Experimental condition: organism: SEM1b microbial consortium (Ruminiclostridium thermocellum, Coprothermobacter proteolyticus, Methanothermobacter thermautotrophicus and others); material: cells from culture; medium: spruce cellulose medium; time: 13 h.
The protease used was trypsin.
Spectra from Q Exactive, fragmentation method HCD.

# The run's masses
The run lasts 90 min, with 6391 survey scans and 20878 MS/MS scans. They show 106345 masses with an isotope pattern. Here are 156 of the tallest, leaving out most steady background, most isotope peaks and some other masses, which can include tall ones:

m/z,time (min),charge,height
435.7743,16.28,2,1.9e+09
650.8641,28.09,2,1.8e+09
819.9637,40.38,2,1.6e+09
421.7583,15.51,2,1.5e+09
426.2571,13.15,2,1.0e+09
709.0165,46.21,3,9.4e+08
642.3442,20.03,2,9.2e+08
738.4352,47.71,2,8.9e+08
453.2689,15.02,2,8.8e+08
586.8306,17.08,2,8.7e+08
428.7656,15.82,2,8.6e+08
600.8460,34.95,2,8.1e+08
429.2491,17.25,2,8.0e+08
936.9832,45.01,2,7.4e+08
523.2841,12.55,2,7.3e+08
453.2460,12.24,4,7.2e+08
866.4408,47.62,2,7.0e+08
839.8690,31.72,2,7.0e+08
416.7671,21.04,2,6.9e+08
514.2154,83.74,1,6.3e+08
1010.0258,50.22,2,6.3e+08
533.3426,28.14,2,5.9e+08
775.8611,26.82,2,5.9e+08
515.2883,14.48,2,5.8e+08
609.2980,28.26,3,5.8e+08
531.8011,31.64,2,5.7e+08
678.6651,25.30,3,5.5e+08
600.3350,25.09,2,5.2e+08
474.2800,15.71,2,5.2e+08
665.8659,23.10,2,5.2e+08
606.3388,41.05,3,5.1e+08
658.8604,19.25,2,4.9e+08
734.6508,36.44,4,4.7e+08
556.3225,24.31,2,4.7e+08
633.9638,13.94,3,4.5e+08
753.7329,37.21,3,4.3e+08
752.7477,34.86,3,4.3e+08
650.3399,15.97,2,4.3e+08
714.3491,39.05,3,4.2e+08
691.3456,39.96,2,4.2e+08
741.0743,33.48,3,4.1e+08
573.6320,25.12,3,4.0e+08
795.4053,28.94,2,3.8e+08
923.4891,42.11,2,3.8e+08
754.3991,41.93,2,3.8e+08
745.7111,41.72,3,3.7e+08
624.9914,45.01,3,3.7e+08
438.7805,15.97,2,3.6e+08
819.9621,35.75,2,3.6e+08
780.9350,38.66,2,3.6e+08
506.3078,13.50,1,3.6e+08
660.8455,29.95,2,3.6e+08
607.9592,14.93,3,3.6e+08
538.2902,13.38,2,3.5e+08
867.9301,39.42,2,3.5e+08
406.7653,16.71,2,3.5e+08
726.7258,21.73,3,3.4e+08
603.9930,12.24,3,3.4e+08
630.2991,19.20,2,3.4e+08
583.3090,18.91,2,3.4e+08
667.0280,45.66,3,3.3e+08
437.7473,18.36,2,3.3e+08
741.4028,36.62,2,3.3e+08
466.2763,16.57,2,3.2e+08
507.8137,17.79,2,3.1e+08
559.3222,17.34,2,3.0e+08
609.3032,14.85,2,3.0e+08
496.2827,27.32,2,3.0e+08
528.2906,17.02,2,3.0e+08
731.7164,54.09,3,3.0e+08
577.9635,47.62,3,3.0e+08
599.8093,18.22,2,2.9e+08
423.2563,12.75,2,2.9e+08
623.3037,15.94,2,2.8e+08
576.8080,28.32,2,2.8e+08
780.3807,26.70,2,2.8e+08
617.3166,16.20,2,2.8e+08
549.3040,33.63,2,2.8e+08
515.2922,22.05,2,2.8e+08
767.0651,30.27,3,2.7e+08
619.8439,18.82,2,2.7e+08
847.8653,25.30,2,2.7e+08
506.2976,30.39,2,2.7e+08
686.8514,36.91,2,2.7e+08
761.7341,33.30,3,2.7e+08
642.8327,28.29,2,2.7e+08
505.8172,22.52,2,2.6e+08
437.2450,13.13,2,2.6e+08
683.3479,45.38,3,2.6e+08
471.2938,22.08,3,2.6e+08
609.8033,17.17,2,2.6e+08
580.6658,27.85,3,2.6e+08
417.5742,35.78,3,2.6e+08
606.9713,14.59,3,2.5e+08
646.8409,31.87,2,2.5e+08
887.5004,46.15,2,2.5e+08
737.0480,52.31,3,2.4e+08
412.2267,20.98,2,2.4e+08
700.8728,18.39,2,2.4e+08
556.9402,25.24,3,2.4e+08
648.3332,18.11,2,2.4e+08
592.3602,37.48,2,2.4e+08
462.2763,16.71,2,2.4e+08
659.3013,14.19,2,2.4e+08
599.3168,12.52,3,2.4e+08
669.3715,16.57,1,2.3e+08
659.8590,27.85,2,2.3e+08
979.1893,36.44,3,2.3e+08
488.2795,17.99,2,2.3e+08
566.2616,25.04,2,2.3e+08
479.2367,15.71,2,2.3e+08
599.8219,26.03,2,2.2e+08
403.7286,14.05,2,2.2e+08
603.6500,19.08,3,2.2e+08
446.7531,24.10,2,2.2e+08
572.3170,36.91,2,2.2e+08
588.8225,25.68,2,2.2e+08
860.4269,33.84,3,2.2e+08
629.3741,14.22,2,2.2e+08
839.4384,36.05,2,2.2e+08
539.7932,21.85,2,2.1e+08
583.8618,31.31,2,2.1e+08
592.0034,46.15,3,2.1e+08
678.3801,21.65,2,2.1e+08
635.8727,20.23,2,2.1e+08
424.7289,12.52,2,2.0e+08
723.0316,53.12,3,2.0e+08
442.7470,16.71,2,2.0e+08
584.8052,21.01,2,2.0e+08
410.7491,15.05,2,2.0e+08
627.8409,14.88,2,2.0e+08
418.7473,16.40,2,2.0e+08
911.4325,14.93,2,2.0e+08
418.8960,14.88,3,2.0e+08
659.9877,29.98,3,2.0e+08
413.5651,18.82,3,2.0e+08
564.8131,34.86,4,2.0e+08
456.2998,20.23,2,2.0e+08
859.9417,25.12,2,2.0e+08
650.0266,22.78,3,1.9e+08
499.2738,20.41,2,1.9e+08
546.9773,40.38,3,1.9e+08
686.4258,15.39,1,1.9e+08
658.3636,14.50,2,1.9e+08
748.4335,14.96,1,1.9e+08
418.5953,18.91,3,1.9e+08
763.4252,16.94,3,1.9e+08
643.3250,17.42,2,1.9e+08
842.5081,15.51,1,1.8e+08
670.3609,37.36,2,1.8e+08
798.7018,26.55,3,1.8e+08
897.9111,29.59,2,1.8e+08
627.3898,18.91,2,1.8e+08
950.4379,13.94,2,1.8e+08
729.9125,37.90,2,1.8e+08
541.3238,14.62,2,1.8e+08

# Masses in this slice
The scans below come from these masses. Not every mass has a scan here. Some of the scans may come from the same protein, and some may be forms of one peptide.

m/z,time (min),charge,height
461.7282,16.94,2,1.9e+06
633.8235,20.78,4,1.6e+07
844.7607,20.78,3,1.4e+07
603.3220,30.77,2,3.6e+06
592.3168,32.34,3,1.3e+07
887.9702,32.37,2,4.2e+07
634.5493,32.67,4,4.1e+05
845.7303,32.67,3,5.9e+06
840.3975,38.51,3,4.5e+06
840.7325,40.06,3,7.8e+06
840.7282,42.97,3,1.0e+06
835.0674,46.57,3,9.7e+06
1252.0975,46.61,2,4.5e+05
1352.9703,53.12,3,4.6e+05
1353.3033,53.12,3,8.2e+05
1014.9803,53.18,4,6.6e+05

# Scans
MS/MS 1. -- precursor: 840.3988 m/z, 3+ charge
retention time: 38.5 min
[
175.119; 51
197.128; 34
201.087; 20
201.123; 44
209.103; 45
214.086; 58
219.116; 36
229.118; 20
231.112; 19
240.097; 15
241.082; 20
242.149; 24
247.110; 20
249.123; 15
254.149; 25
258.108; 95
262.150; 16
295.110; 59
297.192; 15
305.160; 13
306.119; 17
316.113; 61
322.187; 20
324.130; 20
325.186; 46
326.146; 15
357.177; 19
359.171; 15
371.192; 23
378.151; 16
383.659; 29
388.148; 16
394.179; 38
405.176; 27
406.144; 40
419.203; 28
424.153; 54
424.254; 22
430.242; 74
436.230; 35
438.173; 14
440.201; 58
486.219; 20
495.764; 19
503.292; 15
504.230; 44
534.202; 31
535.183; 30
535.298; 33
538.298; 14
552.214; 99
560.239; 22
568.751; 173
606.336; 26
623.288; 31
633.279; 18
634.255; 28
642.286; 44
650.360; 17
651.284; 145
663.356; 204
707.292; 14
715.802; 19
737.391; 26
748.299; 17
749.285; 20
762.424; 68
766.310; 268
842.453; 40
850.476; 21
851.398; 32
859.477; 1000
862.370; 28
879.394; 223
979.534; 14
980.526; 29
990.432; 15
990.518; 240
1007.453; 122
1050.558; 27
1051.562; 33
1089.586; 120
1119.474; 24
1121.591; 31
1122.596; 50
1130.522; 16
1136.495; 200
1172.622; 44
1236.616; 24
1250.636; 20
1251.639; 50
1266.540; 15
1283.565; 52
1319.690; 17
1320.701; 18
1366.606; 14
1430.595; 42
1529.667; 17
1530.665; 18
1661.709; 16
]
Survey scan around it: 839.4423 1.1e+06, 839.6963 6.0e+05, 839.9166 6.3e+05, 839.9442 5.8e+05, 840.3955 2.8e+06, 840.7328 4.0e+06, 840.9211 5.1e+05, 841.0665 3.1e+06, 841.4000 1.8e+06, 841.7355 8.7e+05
Best hit: HADNNVDIQEFM(ox)VMPVGAVNFR [99%]
Source protein: Enolase (eno, A0A1H3A0H0, Tepidimicrobium xylanilyticum)
Interpreted peaks: {"y8": 859.477, "b7": 766.310, "y9": 990.518, "b8": 879.394, "y6": 663.356, "b10": 1136.495, "b10++": 568.751, "b6": 651.284, "b9": 1007.453, "y10": 1089.586, "b5": 552.214, "internal QE": 258.108, "y8++": 430.242, "y7": 762.424, "internal FM(ox)": 295.110, "b8++": 440.201, "internal EFM(ox)": 424.153, "b11": 1283.565, "y1": 175.119, "internal PVGA": 325.186, "b2": 209.103, "y11-CH4SO": 1172.622, "internal DI-CO": 201.123, "b9++": 504.230, "b11++": 642.286, "b12": 1430.595, "y8-NH3": 842.453, "internal EFM(ox)-H2O": 406.144, "internal FM(ox)V": 394.179, "internal M(ox)V-CO": 219.116, "y3": 436.230, "internal PV": 197.128, "y4": 535.298, "a8": 851.398, "a6": 623.288, "b5-H2O": 534.202, "b7++": 383.659, "b6-NH3": 634.255, "b8-NH3": 862.370, "y3-NH3": 419.203, "internal QEF": 405.176, "y5": 606.336, "internal PVG": 254.149, "internal IQ": 242.149, "y11": 1236.616, "b10-NH3": 1119.474, "internal IQE": 371.192, "internal PVGAV": 424.254, "b10-NH3++": 560.239, "y2": 322.187, "b7-NH3": 749.285, "internal DI": 229.118, "internal DIQE": 486.219, "internal M(ox)V": 247.110, "b3": 324.130, "internal DIQ": 357.177, "y9++": 495.764, "b12++": 715.802, "b13 iso1": 1530.665, "b6-H2O": 633.279, "y12-CH4SO iso1": 1320.701, "y12-CH4SO": 1319.690, "b13": 1529.667, "b3-H2O": 306.119, "b7-H2O": 748.299, "internal M(ox)VM": 378.151, "b11-NH3": 1266.540, "internal QE-H2O": 240.097, "b9-NH3": 990.432, "b6++": 326.146, "b4": 438.173, "b12-NH3++": 707.292, "b12-CH4SO": 1366.606, "internal PVGAVN": 538.298, "y2-NH3": 305.160}

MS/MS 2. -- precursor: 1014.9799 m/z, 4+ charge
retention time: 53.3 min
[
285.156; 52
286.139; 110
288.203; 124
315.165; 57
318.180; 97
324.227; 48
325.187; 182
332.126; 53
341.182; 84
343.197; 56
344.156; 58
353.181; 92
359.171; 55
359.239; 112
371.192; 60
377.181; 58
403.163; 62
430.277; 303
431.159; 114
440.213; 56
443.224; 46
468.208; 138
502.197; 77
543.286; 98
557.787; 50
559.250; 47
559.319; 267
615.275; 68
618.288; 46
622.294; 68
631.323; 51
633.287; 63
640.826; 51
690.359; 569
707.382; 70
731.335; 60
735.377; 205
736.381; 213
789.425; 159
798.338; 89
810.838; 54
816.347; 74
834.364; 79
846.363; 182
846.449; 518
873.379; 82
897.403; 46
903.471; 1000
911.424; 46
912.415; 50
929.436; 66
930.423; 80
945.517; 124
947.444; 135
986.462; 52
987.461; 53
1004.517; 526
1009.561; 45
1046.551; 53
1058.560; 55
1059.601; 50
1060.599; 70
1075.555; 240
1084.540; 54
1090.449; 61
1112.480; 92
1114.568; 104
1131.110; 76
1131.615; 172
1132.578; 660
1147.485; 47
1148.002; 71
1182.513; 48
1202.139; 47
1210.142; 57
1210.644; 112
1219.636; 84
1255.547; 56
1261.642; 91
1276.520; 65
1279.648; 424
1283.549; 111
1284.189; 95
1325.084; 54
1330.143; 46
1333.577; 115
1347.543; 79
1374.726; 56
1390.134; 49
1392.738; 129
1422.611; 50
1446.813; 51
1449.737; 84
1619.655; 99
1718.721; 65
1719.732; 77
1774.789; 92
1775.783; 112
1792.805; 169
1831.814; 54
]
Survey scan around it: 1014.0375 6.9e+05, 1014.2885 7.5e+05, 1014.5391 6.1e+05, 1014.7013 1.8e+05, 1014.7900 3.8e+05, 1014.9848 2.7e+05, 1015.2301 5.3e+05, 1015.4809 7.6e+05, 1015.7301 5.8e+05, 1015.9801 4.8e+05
Best hit: EAGIDFVNLPDEEFDDPMGEASGAGVIFGATGGVMEAALR selected as M+2 [85%] / EAGIDFVN(deam)LPDEEFDDPMGEASGAGVIFGATGGVMEAALR selected as M+1 [5%]
Either deamidation, or the instrument picked a heavier isotope.
Source protein: Fe only hydrogenase 1 (Cst_c09440, L7VMG5, Thermoclostridium stercorarium)
Interpreted peaks for the leading candidate: {"y9": 903.471, "y12": 1132.578, "y6": 690.359, "y10": 1004.517, "y8": 846.449, "y13": 1279.648, "y4": 430.277, "y5": 559.319, "y11": 1075.555, "internal NLP": 325.187, "y7": 789.425, "b5-H2O": 468.208, "y14": 1392.738, "y2": 288.203, "y3": 359.239, "internal GID": 286.139, "y12-H2O": 1114.568, "internal IFG": 318.180, "b4-H2O": 353.181, "y13-H2O": 1261.642, "b6-H2O": 615.275, "b6": 633.287, "internal MEAA": 403.163, "b4": 371.192, "internal FGAT": 377.181, "internal TGGV": 315.165, "a4": 343.197, "y14-H2O": 1374.726, "internal NLPD": 440.213, "internal MEA": 332.126, "internal GAGV": 285.156, "y13-H2O++": 631.323, "y12-H2O++": 557.787}

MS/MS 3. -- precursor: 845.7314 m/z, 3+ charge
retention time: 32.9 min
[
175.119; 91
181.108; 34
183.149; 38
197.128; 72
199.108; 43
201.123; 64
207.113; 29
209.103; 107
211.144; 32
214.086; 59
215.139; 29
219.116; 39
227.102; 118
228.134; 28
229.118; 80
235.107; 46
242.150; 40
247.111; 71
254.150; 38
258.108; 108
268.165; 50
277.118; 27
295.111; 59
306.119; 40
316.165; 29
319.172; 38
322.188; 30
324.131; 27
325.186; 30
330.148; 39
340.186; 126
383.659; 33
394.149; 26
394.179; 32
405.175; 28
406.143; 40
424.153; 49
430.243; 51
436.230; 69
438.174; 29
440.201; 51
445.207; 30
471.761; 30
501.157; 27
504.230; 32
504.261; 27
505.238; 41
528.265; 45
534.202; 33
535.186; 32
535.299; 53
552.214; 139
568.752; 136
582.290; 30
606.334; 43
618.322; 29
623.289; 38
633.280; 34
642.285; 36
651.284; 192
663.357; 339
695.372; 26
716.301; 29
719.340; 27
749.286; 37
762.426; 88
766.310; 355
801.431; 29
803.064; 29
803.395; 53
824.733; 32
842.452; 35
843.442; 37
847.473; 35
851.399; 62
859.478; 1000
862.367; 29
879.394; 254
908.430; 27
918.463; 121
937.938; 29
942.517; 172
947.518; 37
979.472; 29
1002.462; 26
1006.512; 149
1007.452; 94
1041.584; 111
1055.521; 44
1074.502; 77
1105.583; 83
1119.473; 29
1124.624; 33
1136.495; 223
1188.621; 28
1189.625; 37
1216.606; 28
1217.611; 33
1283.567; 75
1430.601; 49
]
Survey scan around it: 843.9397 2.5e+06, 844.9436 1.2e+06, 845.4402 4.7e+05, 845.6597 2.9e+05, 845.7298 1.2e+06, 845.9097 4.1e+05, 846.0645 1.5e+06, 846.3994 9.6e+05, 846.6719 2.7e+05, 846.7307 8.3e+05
Against scan 1, the neutral mass is about 16.00 Da heavier. Recurring here: scan 1's y2, y3, y4, y5, y6, y7, y8 and y8++. Shifted by that mass: that scan's y9 to 1006.512, y10 to 1105.583.
Best hit: HADNNVDIQEFM(ox)VM(ox)PVGAVNFR [99%]
Source protein: Enolase (eno, A0A1H3A0H0, Tepidimicrobium xylanilyticum)
Interpreted peaks: {"y8": 859.478, "b7": 766.310, "y6": 663.357, "b8": 879.394, "b10": 1136.495, "b6": 651.284, "y9-CH4SO": 942.517, "y9": 1006.512, "b5": 552.214, "b10++": 568.752, "y10-CH4SO": 1041.584, "internal QE": 258.108, "b2": 209.103, "b9": 1007.452, "y1": 175.119, "y7": 762.426, "y10": 1105.583, "internal DI": 229.118, "b11": 1283.567, "internal PV": 197.128, "internal M(ox)V": 247.111, "y3": 436.230, "internal DI-CO": 201.123, "a8": 851.399, "internal FM(ox)": 295.111, "y4": 535.299, "y8++": 430.243, "b8++": 440.201, "internal EFM(ox)": 424.153, "b12": 1430.601, "y5": 606.334, "internal IQ": 242.150, "internal EFM(ox)-H2O": 406.143, "b3-H2O": 306.119, "internal M(ox)V-CO": 219.116, "internal PVG": 254.150, "a6": 623.289, "b7-NH3": 749.286, "y11-CH4SO iso1": 1189.625, "b11++": 642.285, "y8-NH3": 842.452, "a2": 181.108, "b6-H2O": 633.280, "b5-H2O": 534.202, "b7++": 383.659, "b5-NH3": 535.186, "internal FM(ox)V": 394.179, "b9++": 504.230, "y2": 322.188, "internal PVGA": 325.186, "b8-NH3": 862.367, "b4": 438.174, "b10-NH3": 1119.473, "internal VGA": 228.134, "y11-CH4SO": 1188.621, "internal QEF": 405.175, "internal EF": 277.118, "b3": 324.131, "internal M(ox)VM(ox)": 394.149}

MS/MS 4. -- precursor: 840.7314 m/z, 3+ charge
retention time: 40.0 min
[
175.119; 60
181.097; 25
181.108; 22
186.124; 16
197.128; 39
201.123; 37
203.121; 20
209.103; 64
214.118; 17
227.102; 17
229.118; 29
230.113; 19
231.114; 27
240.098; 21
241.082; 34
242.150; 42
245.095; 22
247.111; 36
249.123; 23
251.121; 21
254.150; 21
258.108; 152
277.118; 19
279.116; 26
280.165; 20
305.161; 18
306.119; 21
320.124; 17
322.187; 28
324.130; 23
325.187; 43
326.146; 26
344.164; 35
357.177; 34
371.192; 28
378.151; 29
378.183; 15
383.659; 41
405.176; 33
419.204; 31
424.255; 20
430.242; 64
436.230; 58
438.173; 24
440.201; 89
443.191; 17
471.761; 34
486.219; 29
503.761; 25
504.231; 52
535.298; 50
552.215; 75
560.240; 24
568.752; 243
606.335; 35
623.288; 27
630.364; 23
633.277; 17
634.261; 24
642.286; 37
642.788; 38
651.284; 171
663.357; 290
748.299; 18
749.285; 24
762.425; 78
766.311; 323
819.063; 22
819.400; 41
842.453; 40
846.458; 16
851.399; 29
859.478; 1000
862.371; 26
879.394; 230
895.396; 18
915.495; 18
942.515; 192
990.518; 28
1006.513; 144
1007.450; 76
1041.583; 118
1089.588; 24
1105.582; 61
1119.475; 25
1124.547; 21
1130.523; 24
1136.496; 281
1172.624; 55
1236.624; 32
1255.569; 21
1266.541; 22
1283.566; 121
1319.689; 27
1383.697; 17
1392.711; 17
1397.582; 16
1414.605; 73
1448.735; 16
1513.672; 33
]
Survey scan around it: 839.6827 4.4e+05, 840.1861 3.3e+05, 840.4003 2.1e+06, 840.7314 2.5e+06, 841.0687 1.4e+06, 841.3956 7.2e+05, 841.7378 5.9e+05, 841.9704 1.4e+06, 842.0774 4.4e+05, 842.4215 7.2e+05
Best hit: HADNNVDIQEFMVM(ox)PVGAVNFR selected as M+1 [99%]
Source protein: Enolase (eno, A0A1H3A0H0, Tepidimicrobium xylanilyticum)
Interpreted peaks: {"y8": 859.478, "b7": 766.311, "y6": 663.357, "b10": 1136.496, "b10++": 568.752, "b8": 879.394, "y9-CH4SO": 942.515, "b6": 651.284, "internal QE": 258.108, "y9": 1006.513, "b11": 1283.566, "y10-CH4SO": 1041.583, "b8++": 440.201, "y7": 762.425, "b9": 1007.450, "b5": 552.215, "b12": 1414.605, "b2": 209.103, "y8++": 430.242, "y10": 1105.582, "y1": 175.119, "y3": 436.230, "y11-CH4SO": 1172.624, "b9++": 504.231, "y4": 535.298, "internal PVGA": 325.187, "internal IQ": 242.150, "p-CH4SO+++ iso1": 819.400, "b7++": 383.659, "y8-NH3": 842.453, "internal PV": 197.128, "b11++ iso1": 642.788, "internal DI-CO": 201.123, "b11++": 642.286, "internal VM(ox)": 247.111, "y5": 606.335, "internal VM(ox)P": 344.164, "internal DIQ": 357.177, "y9-CH4SO++": 471.761, "b13": 1513.672, "internal QEF": 405.176, "y11": 1236.624, "y3-NH3": 419.204, "a8": 851.399, "internal MVM(ox)": 378.151, "internal DIQE": 486.219, "internal DI": 229.118, "internal IQE": 371.192, "y2": 322.187, "y12-CH4SO": 1319.689, "internal MV": 231.114, "a6": 623.288, "internal FM": 279.116, "b6++": 326.146, "b8-NH3": 862.371, "b10-NH3": 1119.475, "y9++": 503.761, "b7-NH3": 749.285, "b6-NH3": 634.261, "b10-NH3++": 560.240, "b4": 438.173, "b3": 324.130, "internal EF-CO": 249.123, "p-CH4SO+++": 819.063, "b11-NH3": 1266.541, "internal M(ox)P": 245.095, "a2": 181.108, "a11": 1255.569, "internal QE-H2O": 240.098, "internal FM-CO": 251.121, "internal PVG": 254.150, "b3-H2O": 306.119, "internal MV-CO": 203.121, "internal PVGAV": 424.255, "internal EF": 277.118, "internal QE-CO": 230.113, "y2-NH3": 305.161, "b7-H2O": 748.299, "internal NV": 214.118, "b6-H2O": 633.277, "y12": 1383.697, "internal DNNV": 443.191, "internal NV-CO": 186.124, "y13-CH4SO": 1448.735, "b12-NH3": 1397.582, "internal FMV": 378.183}

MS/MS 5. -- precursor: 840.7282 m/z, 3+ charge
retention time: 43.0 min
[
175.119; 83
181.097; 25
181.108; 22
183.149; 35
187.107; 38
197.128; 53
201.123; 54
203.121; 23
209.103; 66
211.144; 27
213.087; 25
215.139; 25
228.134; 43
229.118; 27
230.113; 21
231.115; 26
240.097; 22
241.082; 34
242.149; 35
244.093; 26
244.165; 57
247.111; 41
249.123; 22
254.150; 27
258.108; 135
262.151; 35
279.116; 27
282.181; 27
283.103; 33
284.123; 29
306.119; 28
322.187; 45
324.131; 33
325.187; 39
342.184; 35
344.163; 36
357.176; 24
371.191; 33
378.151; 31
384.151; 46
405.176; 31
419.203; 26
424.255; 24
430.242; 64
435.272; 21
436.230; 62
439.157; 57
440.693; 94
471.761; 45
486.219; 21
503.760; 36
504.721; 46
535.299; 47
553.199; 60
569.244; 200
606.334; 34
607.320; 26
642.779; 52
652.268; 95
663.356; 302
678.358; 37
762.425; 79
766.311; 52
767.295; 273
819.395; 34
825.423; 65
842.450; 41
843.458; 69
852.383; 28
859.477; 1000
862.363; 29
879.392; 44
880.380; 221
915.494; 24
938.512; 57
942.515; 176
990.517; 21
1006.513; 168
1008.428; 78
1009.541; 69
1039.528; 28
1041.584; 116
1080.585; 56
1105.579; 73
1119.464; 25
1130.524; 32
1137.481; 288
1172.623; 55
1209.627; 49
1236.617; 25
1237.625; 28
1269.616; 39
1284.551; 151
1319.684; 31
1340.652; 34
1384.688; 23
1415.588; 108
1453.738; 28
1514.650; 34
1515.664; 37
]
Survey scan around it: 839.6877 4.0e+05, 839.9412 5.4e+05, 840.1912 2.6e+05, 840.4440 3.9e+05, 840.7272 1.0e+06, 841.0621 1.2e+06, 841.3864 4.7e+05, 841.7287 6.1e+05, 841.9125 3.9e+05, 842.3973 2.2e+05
Compared with scan 1, this peptide measures about 0.99 Da heavier. The peaks in common include that scan's y3, y4, y5, y6, y7, y8, y8++ and y11. Shifted by that mass, divided by the ion's charge: that scan's b4 to 439.157, b5 to 553.199, b6 to 652.268, b7 to 767.295, b7++ to 384.151.
Best hit: HADN(deam)NVDIQEFMVM(ox)PVGAVNFR [90%] / HADNN(deam)VDIQEFMVM(ox)PVGAVNFR [5%]
The site of the modification is ambiguous.
Source protein: Enolase (eno, A0A1H3A0H0, Tepidimicrobium xylanilyticum)
Interpreted peaks for the leading candidate: {"y8": 859.477, "y6": 663.356, "b10": 1137.481, "b7": 767.295, "b8": 880.380, "b10++": 569.244, "y9-CH4SO": 942.515, "y9": 1006.513, "b11": 1284.551, "internal QE": 258.108, "y10-CH4SO": 1041.584, "b12": 1415.588, "b6": 652.268, "b8++": 440.693, "y1": 175.119, "y7": 762.425, "b9": 1008.428, "y10": 1105.579, "b2": 209.103, "y8++": 430.242, "y3": 436.230, "b5": 553.199, "b4": 439.157, "y11-CH4SO": 1172.623, "internal DI-CO": 201.123, "internal PV": 197.128, "b11++": 642.779, "y4": 535.299, "b7++": 384.151, "b9++": 504.721, "y2": 322.187, "y9-CH4SO++": 471.761, "internal VGA": 228.134, "y8-NH3": 842.450, "internal VM(ox)": 247.111, "internal PVGA": 325.187, "b13 iso1": 1515.664, "internal VM(ox)P": 344.163, "y9++": 503.760, "internal IQ": 242.149, "p-CH4SO+++": 819.395, "y5": 606.334, "b13": 1514.650, "internal IQE": 371.191, "b3": 324.131, "internal MVM(ox)": 378.151, "y12-CH4SO": 1319.684, "internal QEF": 405.176, "b8-H2O": 862.363, "b3-H2O": 306.119, "a8": 852.383, "y11 iso1": 1237.625, "internal PVG": 254.150, "internal FM": 279.116, "internal DI": 229.118, "internal MV": 231.115, "y3-NH3": 419.203, "y11": 1236.617, "b10-H2O": 1119.464, "internal PVGAV": 424.255, "internal DIQ": 357.176, "internal MV-CO": 203.121, "internal QE-H2O": 240.097, "a2": 181.108, "internal QE-CO": 230.113, "internal DIQE": 486.219}

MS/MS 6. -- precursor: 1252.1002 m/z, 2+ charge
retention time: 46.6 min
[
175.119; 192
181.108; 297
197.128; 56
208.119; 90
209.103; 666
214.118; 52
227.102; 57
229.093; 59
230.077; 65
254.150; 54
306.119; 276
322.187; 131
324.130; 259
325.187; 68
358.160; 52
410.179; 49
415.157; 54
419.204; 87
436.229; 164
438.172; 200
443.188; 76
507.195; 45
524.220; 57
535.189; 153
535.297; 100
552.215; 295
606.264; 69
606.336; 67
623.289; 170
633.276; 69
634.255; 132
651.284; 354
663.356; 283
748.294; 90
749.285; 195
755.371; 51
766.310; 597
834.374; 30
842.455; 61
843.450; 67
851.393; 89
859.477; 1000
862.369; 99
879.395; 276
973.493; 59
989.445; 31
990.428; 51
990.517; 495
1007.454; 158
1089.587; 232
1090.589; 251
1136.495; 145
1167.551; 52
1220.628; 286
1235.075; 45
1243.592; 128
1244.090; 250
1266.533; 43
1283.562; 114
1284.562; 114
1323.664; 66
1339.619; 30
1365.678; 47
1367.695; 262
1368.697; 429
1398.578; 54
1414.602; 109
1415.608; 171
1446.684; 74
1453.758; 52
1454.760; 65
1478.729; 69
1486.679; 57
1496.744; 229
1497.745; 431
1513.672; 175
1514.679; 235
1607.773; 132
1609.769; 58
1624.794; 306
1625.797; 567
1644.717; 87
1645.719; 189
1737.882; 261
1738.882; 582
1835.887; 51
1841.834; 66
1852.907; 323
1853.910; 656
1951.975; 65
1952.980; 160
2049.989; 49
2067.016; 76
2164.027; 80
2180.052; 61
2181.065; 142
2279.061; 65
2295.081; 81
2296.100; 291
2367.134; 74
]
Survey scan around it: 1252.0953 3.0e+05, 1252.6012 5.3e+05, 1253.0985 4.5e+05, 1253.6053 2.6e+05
Against scan 1, this peptide measures about 15.99 Da lighter. The peaks in common include that scan's y2, y3, y4, y5, y6, y8, y9 and y10. Moved by the same mass: that scan's b12 to 1414.602, b13 to 1513.672, y11 to 1220.628.
Best hit: HADNNVDIQEFMVMPVGAVNFR [99%]
Source protein: Enolase (eno, A0A1H3A0H0, Tepidimicrobium xylanilyticum)
Interpreted peaks: {"y8": 859.477, "b2": 209.103, "y16 iso1": 1853.910, "b7": 766.310, "y14 iso1": 1625.797, "y9": 990.517, "y12 iso1": 1368.697, "b6": 651.284, "y16": 1852.907, "y14": 1624.794, "a2": 181.108, "b5": 552.215, "y11": 1220.628, "y6": 663.356, "b3-H2O": 306.119, "b8": 879.395, "y12": 1367.695, "y15": 1737.882, "b3": 324.130, "y10 iso1": 1090.589, "p-NH3++ iso1": 1244.090, "b13 iso1": 1514.679, "y10": 1089.587, "y13": 1496.744, "b4": 438.172, "b7-NH3": 749.285, "y1": 175.119, "b13": 1513.672, "b12 iso1": 1415.608, "a6": 623.289, "y3": 436.229, "b9": 1007.454, "b5-NH3": 535.189, "b10": 1136.495, "y19 iso1": 2181.065, "y14-NH3": 1607.773, "b6-NH3": 634.255, "y2": 322.187, "p-NH3++": 1243.592, "b11 iso1": 1284.562, "b11": 1283.562, "b12": 1414.602, "y4": 535.297, "b8-NH3": 862.369, "b7-H2O": 748.294, "y3-NH3": 419.204, "b14": 1644.717, "y20": 2295.081, "internal DNNV": 443.188, "b6-H2O": 633.276, "y13-H2O": 1478.729, "internal PVGA": 325.187, "y5": 606.336, "y17": 1951.975, "internal DN": 230.077, "y8-NH3": 842.455, "y19": 2180.052, "internal NN": 229.093, "y9-NH3": 973.493, "a5": 524.220, "internal PV": 197.128, "internal ADNN": 415.157, "internal PVG": 254.150, "internal NV": 214.118, "y16-NH3": 1835.887, "b9-NH3": 990.428, "a4": 410.179, "b11-NH3": 1266.533, "b9-H2O": 989.445}

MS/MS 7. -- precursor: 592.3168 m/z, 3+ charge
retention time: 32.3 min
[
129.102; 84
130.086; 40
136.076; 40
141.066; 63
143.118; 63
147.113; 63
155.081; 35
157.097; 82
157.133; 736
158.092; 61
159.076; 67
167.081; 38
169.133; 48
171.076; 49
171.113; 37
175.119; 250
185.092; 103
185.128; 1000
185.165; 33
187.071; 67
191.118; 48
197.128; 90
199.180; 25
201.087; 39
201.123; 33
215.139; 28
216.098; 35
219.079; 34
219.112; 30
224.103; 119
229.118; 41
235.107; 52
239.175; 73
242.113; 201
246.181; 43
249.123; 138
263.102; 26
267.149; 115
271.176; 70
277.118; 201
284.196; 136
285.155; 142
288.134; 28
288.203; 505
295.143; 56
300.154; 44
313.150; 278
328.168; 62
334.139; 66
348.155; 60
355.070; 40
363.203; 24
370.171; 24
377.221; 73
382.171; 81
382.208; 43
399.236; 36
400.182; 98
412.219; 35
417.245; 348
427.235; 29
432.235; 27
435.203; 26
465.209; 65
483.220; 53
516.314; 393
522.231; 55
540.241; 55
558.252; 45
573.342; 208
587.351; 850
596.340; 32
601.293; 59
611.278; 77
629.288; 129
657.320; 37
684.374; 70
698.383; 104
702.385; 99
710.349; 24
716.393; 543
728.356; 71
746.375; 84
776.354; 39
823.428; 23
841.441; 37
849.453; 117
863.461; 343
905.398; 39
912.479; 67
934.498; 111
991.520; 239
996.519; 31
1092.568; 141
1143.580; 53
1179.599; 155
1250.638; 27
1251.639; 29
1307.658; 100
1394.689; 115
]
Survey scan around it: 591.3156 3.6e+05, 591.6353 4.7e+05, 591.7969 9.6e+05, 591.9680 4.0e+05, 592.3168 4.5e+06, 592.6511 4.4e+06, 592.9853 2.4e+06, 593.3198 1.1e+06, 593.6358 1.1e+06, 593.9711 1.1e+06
Best hit: ALVPSGASTGAFEAVELR [99%]
Source protein: Enolase (eno, A0A1H3A0H0, Tepidimicrobium xylanilyticum)
Interpreted peaks: {"b2": 185.128, "y5": 587.351, "a2": 157.133, "y6": 716.393, "y2": 288.203, "y4": 516.314, "y3": 417.245, "y7": 863.461, "internal PSGA": 313.150, "y1": 175.119, "y9": 991.520, "internal PSG": 242.113, "internal FE": 277.118, "y11": 1179.599, "y10": 1092.568, "internal FE-CO": 249.123, "b3": 284.196, "internal PSG-H2O": 224.103, "y14": 1394.689, "y8": 934.498, "y6-H2O": 698.383, "internal PS": 185.092, "y13": 1307.658, "internal PSGAS": 400.182, "internal VP": 197.128, "y15++": 746.375, "internal PS-CO": 157.097, "y2-NH3": 271.176, "internal AS": 159.076, "b11": 912.479, "internal AS-H2O": 141.066, "internal AV-CO": 143.118, "y1-NH3": 158.092, "internal AFE": 348.155, "internal VP-CO": 169.133, "internal AF-CO": 191.118, "internal EAV": 300.154, "internal VE": 229.118, "internal EA": 201.087, "internal PS-H2O": 167.081, "b10": 841.441, "internal AV": 171.113, "y3-H2O": 399.236, "internal SGA": 216.098, "internal VE-CO": 201.123, "b7": 596.340, "internal AF": 219.112, "y12 iso1": 1251.639, "y12": 1250.638, "y7++": 432.235, "b10-H2O": 823.428}

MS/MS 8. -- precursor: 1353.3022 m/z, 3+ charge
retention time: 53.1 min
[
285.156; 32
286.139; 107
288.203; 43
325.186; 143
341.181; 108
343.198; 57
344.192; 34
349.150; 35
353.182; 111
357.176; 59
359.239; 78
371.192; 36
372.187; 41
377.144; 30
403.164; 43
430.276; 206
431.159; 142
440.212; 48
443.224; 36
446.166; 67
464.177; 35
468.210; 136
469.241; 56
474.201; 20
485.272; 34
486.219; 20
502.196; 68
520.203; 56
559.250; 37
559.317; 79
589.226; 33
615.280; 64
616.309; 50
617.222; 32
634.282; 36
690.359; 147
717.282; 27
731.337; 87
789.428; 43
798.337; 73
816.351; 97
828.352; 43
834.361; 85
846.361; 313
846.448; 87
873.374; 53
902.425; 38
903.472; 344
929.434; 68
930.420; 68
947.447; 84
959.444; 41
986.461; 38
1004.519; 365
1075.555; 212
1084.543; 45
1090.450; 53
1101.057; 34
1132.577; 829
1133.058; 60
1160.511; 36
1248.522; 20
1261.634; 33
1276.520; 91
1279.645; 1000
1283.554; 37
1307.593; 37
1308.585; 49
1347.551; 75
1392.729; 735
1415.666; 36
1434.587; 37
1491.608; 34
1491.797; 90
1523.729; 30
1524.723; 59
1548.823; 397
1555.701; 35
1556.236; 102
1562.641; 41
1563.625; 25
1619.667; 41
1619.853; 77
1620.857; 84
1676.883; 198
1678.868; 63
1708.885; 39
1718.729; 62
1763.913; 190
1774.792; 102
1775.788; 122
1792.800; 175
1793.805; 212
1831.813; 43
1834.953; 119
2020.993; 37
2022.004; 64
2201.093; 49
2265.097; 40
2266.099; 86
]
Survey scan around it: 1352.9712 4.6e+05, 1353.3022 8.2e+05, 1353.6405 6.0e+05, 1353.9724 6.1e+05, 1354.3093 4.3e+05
Best hit: EAGIDFVNLPDEEFDDPMGEASGAGVIFGATGGVMEAALR selected as M+3 [85%] / EAGIDFVN(deam)LPDEEFDDPMGEASGAGVIFGATGGVMEAALR selected as M+2 [15%]
Either deamidation, or the instrument picked a heavier isotope.
Source protein: Fe only hydrogenase 1 (Cst_c09440, L7VMG5, Thermoclostridium stercorarium)
Interpreted peaks for the leading candidate: {"y13": 1279.645, "y12": 1132.577, "y14": 1392.729, "y16": 1548.823, "y10": 1004.519, "y9": 903.472, "y11": 1075.555, "y4": 430.276, "y18": 1676.883, "y19": 1763.913, "y6": 690.359, "internal NLP": 325.186, "b5-H2O": 468.210, "y20": 1834.953, "b4-H2O": 353.182, "internal GID": 286.139, "y15": 1491.797, "y8": 846.448, "y17 iso1": 1620.857, "y5": 559.317, "y3": 359.239, "y17": 1619.853, "y22 iso1": 2022.004, "b6-H2O": 615.280, "internal AGID": 357.176, "a4": 343.198, "internal NLPD": 440.212, "y7": 789.428, "y2": 288.203, "internal MEAA": 403.164, "y22": 2020.993, "b4": 371.192, "y13-H2O": 1261.634, "internal GAGV": 285.156, "b5": 486.219}

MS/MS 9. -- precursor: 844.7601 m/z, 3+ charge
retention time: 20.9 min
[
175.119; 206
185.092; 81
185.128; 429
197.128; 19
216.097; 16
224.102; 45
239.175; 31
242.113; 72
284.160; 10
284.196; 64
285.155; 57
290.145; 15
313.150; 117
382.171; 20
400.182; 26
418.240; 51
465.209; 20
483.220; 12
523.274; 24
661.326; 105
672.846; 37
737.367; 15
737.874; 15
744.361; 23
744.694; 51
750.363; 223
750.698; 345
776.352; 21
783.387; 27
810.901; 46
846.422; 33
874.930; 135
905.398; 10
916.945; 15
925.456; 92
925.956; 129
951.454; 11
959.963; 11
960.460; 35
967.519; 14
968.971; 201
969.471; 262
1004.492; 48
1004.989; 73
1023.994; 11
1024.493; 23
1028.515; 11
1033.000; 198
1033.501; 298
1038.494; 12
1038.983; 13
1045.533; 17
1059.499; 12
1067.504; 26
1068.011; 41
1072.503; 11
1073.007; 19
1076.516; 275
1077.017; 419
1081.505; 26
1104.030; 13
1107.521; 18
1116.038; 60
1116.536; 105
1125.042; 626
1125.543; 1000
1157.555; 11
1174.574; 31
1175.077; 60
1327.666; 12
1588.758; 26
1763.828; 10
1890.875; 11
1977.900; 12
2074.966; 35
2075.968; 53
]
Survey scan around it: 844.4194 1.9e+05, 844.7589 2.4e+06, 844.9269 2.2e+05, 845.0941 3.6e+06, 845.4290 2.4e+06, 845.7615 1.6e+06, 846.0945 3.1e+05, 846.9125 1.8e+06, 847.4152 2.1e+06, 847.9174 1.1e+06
Relative to scan 7, this peptide measures about 757.33 Da heavier. Recurring here: scan 7's b2, b3 and y1. Shifted by that mass, divided by the ion's charge: scan 7's y2 to 1045.533 (y8 here), y3 to 1174.574 (y9 here), y7++ to 810.901 (y13++ here), y15++ to 1125.042 (y21++ here).
Best hit: ALVPSGASTGAFEAVELRDGDK(cam)ER [65%] / something unlisted [35%]
Source protein: Enolase (eno, A0A1H3A0H0, Tepidimicrobium xylanilyticum), if the peptide is right
Interpreted peaks: {"y21++ iso1": 1125.543, "y21++": 1125.042, "b2": 185.128, "y20++ iso1": 1077.017, "y21+++ iso1": 750.698, "y19++ iso1": 1033.501, "y20++": 1076.516, "y17++ iso1": 969.471, "y21+++": 750.363, "y1": 175.119, "y17++": 968.971, "y19++": 1033.000, "y15++": 874.930, "y16++ iso1": 925.956, "internal PSGA": 313.150, "y21-NH3++": 1116.536, "y5": 661.326, "y16++": 925.456, "internal PS": 185.092, "y18++ iso1": 1004.989, "internal PSG": 242.113, "b3": 284.196, "y21-H2O++": 1116.038, "y18++": 1004.492, "y13++": 810.901, "internal PSG-H2O": 224.102, "y20-NH3++": 1068.011, "y11++": 672.846, "y17-NH3++": 960.460, "y14++": 846.422, "y9": 1174.574, "y22+++": 783.387, "internal PSGAS": 400.182, "y20-H2O++": 1067.504, "y8++": 523.274, "y19-NH3++": 1024.493, "y6": 776.352, "internal VP": 197.128, "y8": 1045.533, "internal SGA": 216.097, "y12++ iso1": 737.874, "y16-NH3++": 916.945, "y12++": 737.367, "y11-NH3": 1327.666, "y8-NH3": 1028.515, "y17-H2O++": 959.963, "y9-NH3": 1157.555, "y19-H2O++": 1023.994, "internal VPS": 284.160}

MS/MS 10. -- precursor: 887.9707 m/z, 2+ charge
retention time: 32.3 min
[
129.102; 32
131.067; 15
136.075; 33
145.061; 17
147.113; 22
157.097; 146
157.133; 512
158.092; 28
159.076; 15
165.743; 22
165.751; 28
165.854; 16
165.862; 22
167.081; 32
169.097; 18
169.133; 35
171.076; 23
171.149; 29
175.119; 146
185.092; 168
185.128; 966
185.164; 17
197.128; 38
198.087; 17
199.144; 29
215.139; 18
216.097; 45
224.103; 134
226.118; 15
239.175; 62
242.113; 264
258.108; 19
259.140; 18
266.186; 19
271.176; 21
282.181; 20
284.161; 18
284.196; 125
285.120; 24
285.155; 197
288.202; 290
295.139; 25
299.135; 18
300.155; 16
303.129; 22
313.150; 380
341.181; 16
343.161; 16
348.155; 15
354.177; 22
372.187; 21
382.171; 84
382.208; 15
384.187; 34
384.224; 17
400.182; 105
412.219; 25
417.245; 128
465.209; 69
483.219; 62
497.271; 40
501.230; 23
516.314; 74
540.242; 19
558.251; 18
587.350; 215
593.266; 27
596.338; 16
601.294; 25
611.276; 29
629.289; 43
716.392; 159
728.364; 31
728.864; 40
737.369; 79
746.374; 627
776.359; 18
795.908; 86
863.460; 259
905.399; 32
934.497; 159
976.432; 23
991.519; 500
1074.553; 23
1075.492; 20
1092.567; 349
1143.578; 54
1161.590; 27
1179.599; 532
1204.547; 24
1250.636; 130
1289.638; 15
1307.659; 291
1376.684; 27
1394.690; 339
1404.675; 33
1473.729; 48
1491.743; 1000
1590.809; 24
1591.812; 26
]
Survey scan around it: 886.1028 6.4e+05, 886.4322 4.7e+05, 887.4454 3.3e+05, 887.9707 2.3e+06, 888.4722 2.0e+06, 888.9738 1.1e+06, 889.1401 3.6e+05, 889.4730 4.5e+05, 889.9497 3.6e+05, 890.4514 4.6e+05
The same neutral mass as scan 7, at another charge and at about the same time. The peaks in common include scan 7's y8, y9, y10, y11, y12, y13, y14 and y15++.
Best hit: ALVPSGASTGAFEAVELR [99%]
Source protein: Enolase (eno, A0A1H3A0H0, Tepidimicrobium xylanilyticum)
Interpreted peaks: {"y15": 1491.743, "b2": 185.128, "y15++": 746.374, "y11": 1179.599, "a2": 157.133, "y9": 991.519, "internal PSGA": 313.150, "y10": 1092.567, "y14": 1394.690, "y13": 1307.659, "y2": 288.202, "internal PSG": 242.113, "y7": 863.460, "y5": 587.350, "internal PS": 185.092, "y8": 934.497, "y6": 716.392, "internal PS-CO": 157.097, "y1": 175.119, "internal PSG-H2O": 224.103, "y12": 1250.636, "y3": 417.245, "b3": 284.196, "internal PSGAS": 400.182, "y16++": 795.908, "y15-H2O++": 737.369, "y4": 516.314, "y15-H2O": 1473.729, "internal SGA": 216.097, "internal VP": 197.128, "internal VP-CO": 169.133, "internal PS-H2O": 167.081, "y1-NH3": 158.092, "y11-H2O": 1161.590, "y14-H2O": 1376.684, "y16 iso1": 1591.812, "y16": 1590.809, "y10-H2O": 1074.553, "internal PSGAST": 501.230, "internal SGAS": 303.129, "y2-NH3": 271.176, "b3-H2O": 266.186, "internal VPS": 284.161, "internal SGA-H2O": 198.087, "internal SG": 145.061, "b7": 596.338, "internal VPSG": 341.181, "internal EAV": 300.155, "internal AFE": 348.155, "internal AS": 159.076, "y13-H2O": 1289.638}

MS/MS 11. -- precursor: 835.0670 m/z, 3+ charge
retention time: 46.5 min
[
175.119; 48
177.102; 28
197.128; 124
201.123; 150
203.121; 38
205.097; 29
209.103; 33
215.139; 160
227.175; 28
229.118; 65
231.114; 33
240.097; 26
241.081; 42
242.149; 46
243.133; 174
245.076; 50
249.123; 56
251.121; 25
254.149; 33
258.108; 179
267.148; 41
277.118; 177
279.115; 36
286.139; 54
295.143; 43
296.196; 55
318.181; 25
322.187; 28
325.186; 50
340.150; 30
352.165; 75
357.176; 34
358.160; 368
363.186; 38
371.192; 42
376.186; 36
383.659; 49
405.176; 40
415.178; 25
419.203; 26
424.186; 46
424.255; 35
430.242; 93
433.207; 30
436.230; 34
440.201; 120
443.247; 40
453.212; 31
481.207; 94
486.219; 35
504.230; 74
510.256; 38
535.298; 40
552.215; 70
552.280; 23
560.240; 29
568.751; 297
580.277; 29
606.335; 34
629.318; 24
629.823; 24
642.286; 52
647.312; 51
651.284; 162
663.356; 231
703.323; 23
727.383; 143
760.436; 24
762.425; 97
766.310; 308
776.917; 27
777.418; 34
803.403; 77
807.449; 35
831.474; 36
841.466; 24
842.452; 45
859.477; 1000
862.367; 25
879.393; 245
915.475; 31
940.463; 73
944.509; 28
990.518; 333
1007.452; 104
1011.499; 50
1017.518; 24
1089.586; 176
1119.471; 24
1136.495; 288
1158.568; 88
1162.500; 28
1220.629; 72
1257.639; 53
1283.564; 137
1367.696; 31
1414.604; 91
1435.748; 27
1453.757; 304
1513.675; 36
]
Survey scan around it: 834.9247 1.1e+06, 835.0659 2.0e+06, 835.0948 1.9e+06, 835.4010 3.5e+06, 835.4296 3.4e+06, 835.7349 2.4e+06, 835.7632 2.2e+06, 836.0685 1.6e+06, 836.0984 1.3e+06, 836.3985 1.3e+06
Same neutral mass as scan 6, at another charge and at about the same time. Shared peaks include scan 6's y4, y5, y6, y8, y9, y10, y11 and y12.
Best hit: HADNNVDIQEFMVMPVGAVNFR [99%]
Source protein: Enolase (eno, A0A1H3A0H0, Tepidimicrobium xylanilyticum)
Interpreted peaks: {"y8": 859.477, "y9": 990.518, "b7": 766.310, "b10++": 568.751, "b10": 1136.495, "b8": 879.393, "y6": 663.356, "internal QE": 258.108, "internal EF": 277.118, "y10": 1089.586, "b6": 651.284, "internal DI-CO": 201.123, "b11": 1283.564, "internal PV": 197.128, "b8++": 440.201, "b9": 1007.452, "y7": 762.425, "y8++": 430.242, "b12": 1414.604, "b9++": 504.230, "y11": 1220.629, "b5": 552.215, "internal DI": 229.118, "internal EF-CO": 249.123, "b11++": 642.286, "internal PVGA": 325.186, "b7++": 383.659, "y1": 175.119, "internal IQ": 242.149, "y8-NH3": 842.452, "internal IQE": 371.192, "internal QEF": 405.176, "y4": 535.298, "internal MV-CO": 203.121, "internal FM": 279.115, "b13": 1513.675, "internal PVGAV": 424.255, "internal DIQE": 486.219, "y5": 606.335, "internal DIQ": 357.176, "y3": 436.230, "internal MV": 231.114, "internal PVG": 254.149, "b2": 209.103, "y12": 1367.696, "b10-NH3++": 560.240, "y2": 322.187, "internal QE-H2O": 240.097, "y3-NH3": 419.203, "internal FM-CO": 251.121, "b8-NH3": 862.367, "b10-NH3": 1119.471}

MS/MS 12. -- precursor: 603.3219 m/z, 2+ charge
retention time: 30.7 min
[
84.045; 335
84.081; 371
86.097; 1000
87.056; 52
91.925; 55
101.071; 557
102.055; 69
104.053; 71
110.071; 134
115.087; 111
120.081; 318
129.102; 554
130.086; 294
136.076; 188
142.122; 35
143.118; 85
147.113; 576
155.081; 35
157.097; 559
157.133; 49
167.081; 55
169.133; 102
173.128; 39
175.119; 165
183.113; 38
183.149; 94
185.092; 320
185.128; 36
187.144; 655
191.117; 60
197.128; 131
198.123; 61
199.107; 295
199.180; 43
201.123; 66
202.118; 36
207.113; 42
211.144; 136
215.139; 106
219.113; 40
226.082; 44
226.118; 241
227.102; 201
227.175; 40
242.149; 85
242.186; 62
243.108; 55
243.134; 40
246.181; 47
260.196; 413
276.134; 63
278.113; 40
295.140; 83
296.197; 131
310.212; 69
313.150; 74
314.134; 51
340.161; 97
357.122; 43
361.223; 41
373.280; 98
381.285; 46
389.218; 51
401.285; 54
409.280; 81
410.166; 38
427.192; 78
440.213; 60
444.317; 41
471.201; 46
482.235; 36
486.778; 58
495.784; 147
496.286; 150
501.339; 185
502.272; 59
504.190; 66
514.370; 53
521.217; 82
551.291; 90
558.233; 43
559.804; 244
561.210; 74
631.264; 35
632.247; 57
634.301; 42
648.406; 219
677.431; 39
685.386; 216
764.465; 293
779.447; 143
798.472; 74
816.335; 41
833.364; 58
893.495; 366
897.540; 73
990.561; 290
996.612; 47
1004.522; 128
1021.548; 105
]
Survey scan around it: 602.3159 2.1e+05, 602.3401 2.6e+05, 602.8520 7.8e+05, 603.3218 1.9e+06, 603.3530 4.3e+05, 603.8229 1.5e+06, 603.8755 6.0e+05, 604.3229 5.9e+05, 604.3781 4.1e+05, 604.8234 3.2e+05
Best hit: SPQNMFGALLK [99%]
Source protein: Fe only hydrogenase 1 (Cst_c09440, L7VMG5, Thermoclostridium stercorarium)
Interpreted peaks: {"imm. L/I": 86.097, "y1": 147.113, "a2": 157.097, "imm. Q": 101.071, "y1-H2O": 129.102, "y2": 260.196, "imm. K-NH3": 84.081, "y8": 893.495, "imm. Q-NH3": 84.045, "b2": 185.092, "imm. F": 120.081, "y1-NH3": 130.086, "y10++": 559.804, "internal PQ": 226.118, "y6": 648.406, "y5": 501.339, "y7": 779.447, "y9-NH3": 1004.522, "y9": 1021.548, "y3": 373.280, "internal PQN": 340.161, "y10-NH3++": 551.291, "internal GAL": 242.149, "b3-H2O": 295.140, "internal QNMF": 521.217, "b4": 427.192, "b3": 313.150, "imm. M": 104.053, "internal FGA": 276.134, "y2-H2O": 242.186, "internal PQ-CO": 198.123, "b8": 833.364, "internal QN": 243.108, "b2-H2O": 167.081, "imm. N": 87.056, "internal FGAL": 389.218, "internal AL-CO": 157.133, "internal PQNM": 471.201, "b5": 558.233, "internal LL-CO": 199.180, "y4": 444.317, "b8-NH3": 816.335, "internal LL": 227.175, "b4-NH3": 410.166, "internal AL": 185.128}
Looks chimeric with: TIPESYILLR, charge 2, m/z 602.85; its peaks: y1 175.119, b2 215.139, y3 401.285, y4 514.370, y5 677.431, y6 764.465, y8 990.561

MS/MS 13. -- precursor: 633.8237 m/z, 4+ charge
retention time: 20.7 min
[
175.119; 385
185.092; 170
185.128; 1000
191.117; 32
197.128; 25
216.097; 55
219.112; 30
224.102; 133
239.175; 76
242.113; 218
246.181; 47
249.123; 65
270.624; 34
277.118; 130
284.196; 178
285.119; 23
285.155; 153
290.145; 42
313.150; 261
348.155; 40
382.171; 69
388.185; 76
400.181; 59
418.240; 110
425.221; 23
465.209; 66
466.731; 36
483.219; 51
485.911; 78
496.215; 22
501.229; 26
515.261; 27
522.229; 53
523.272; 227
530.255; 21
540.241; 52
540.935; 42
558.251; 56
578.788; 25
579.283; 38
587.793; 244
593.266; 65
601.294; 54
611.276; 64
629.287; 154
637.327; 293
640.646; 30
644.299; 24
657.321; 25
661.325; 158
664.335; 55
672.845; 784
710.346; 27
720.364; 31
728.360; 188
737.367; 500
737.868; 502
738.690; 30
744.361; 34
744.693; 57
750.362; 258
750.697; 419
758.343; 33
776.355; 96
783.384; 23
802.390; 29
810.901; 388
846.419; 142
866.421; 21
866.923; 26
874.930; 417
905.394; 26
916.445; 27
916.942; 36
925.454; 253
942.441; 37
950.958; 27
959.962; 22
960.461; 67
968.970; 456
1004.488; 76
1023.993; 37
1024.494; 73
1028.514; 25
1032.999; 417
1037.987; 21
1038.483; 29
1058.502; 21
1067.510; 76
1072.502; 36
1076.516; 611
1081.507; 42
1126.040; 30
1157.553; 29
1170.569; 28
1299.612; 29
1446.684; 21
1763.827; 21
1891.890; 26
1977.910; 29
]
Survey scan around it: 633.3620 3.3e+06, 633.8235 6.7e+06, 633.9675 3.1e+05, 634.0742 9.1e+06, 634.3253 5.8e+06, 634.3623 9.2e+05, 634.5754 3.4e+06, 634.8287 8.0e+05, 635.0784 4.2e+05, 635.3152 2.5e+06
Compared with scan 7, the neutral mass is about 757.34 Da heavier. Shared peaks include scan 7's b2, b3 and y1. Moved by the same mass, divided by the ion's charge: that scan's y7++ to 810.901 (y13++ here).
Best hit: ALVPSGASTGAFEAVELRDGDK(cam)ER [65%] / something unlisted [35%]
Source protein: Enolase (eno, A0A1H3A0H0, Tepidimicrobium xylanilyticum), if the peptide is right
Interpreted peaks: {"b2": 185.128, "y11++": 672.845, "y20++": 1076.516, "y12++ iso1": 737.868, "y12++": 737.367, "y17++": 968.970, "y21+++ iso1": 750.697, "y15++": 874.930, "y19++": 1032.999, "y13++": 810.901, "y1": 175.119, "y10++": 637.327, "internal PSGA": 313.150, "y21+++": 750.362, "y16++": 925.454, "y9++": 587.793, "y8++": 523.272, "internal PSG": 242.113, "y12-H2O++": 728.360, "b3": 284.196, "internal PS": 185.092, "y5": 661.325, "y14++": 846.419, "internal PSG-H2O": 224.102, "internal FE": 277.118, "y6": 776.355, "y20-H2O++": 1067.510, "y18++": 1004.488, "y19-NH3++": 1024.494, "y17-NH3++": 960.461, "internal FE-CO": 249.123, "internal PSGAS": 400.181, "y11-NH3++": 664.335, "internal SGA": 216.097, "y13+++": 540.935, "internal AFE": 348.155, "y9-NH3++": 579.283, "y19-H2O++": 1023.993, "y16-NH3++": 916.942, "y7++": 466.731, "y6-H2O": 758.343, "internal AF-CO": 191.117, "internal AF": 219.112, "y9-NH3": 1157.553, "y13-NH3++": 802.390, "b13-H2O": 1170.569, "y16-H2O++": 916.445, "internal PSGAST": 501.229, "y15-NH3++ iso1": 866.923, "y9-H2O++": 578.788, "y8-NH3": 1028.514, "internal VP": 197.128, "y5-NH3": 644.299, "y10+++": 425.221, "y22+++": 783.384, "y17-H2O++": 959.962, "y15-NH3++": 866.421}

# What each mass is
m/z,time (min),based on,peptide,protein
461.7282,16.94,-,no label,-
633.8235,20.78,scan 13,ALVPSGASTGAFEAVELRDGDK(cam)ER (uncertain),"eno, if the peptide is right"
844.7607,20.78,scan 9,ALVPSGASTGAFEAVELRDGDK(cam)ER (uncertain),"eno, if the peptide is right"
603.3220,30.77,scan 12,SPQNMFGALLK,Fe only hydrogenase 1 (L7VMG5)
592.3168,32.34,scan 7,ALVPSGASTGAFEAVELR,eno
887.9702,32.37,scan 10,ALVPSGASTGAFEAVELR,eno
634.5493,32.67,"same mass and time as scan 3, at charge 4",HADNNVDIQEFM(ox)VM(ox)PVGAVNFR,eno
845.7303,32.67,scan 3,HADNNVDIQEFM(ox)VM(ox)PVGAVNFR,eno
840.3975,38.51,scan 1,HADNNVDIQEFM(ox)VMPVGAVNFR,eno
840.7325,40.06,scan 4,HADNNVDIQEFMVM(ox)PVGAVNFR selected as M+1,eno
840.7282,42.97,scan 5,HADN(deam)NVDIQEFMVM(ox)PVGAVNFR (site uncertain),eno
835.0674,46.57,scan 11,HADNNVDIQEFMVMPVGAVNFR,eno
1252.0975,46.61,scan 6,HADNNVDIQEFMVMPVGAVNFR,eno
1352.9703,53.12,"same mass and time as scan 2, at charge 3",EAGIDFVNLPDEEFDDPMGEASGAGVIFGATGGVMEAALR selected as M+2,Fe only hydrogenase 1 (L7VMG5)
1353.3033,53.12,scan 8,EAGIDFVNLPDEEFDDPMGEASGAGVIFGATGGVMEAALR selected as M+3,Fe only hydrogenase 1 (L7VMG5)
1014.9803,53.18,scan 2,EAGIDFVNLPDEEFDDPMGEASGAGVIFGATGGVMEAALR selected as M+2,Fe only hydrogenase 1 (L7VMG5)

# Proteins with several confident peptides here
- Scans 1, 3, 4, 5, 6, 7, 10 and 11: 2 peptides of Enolase (eno, A0A1H3A0H0, Tepidimicrobium xylanilyticum). These scans cover residues 35-52 and 155-176 of its 430 residues. Scans 9 and 13 may belong here too.
- Scans 2, 8 and 12: 2 peptides of Fe only hydrogenase 1 (Cst_c09440, L7VMG5, Thermoclostridium stercorarium). These scans cover residues 324-334 and 391-430 of its 587 residues.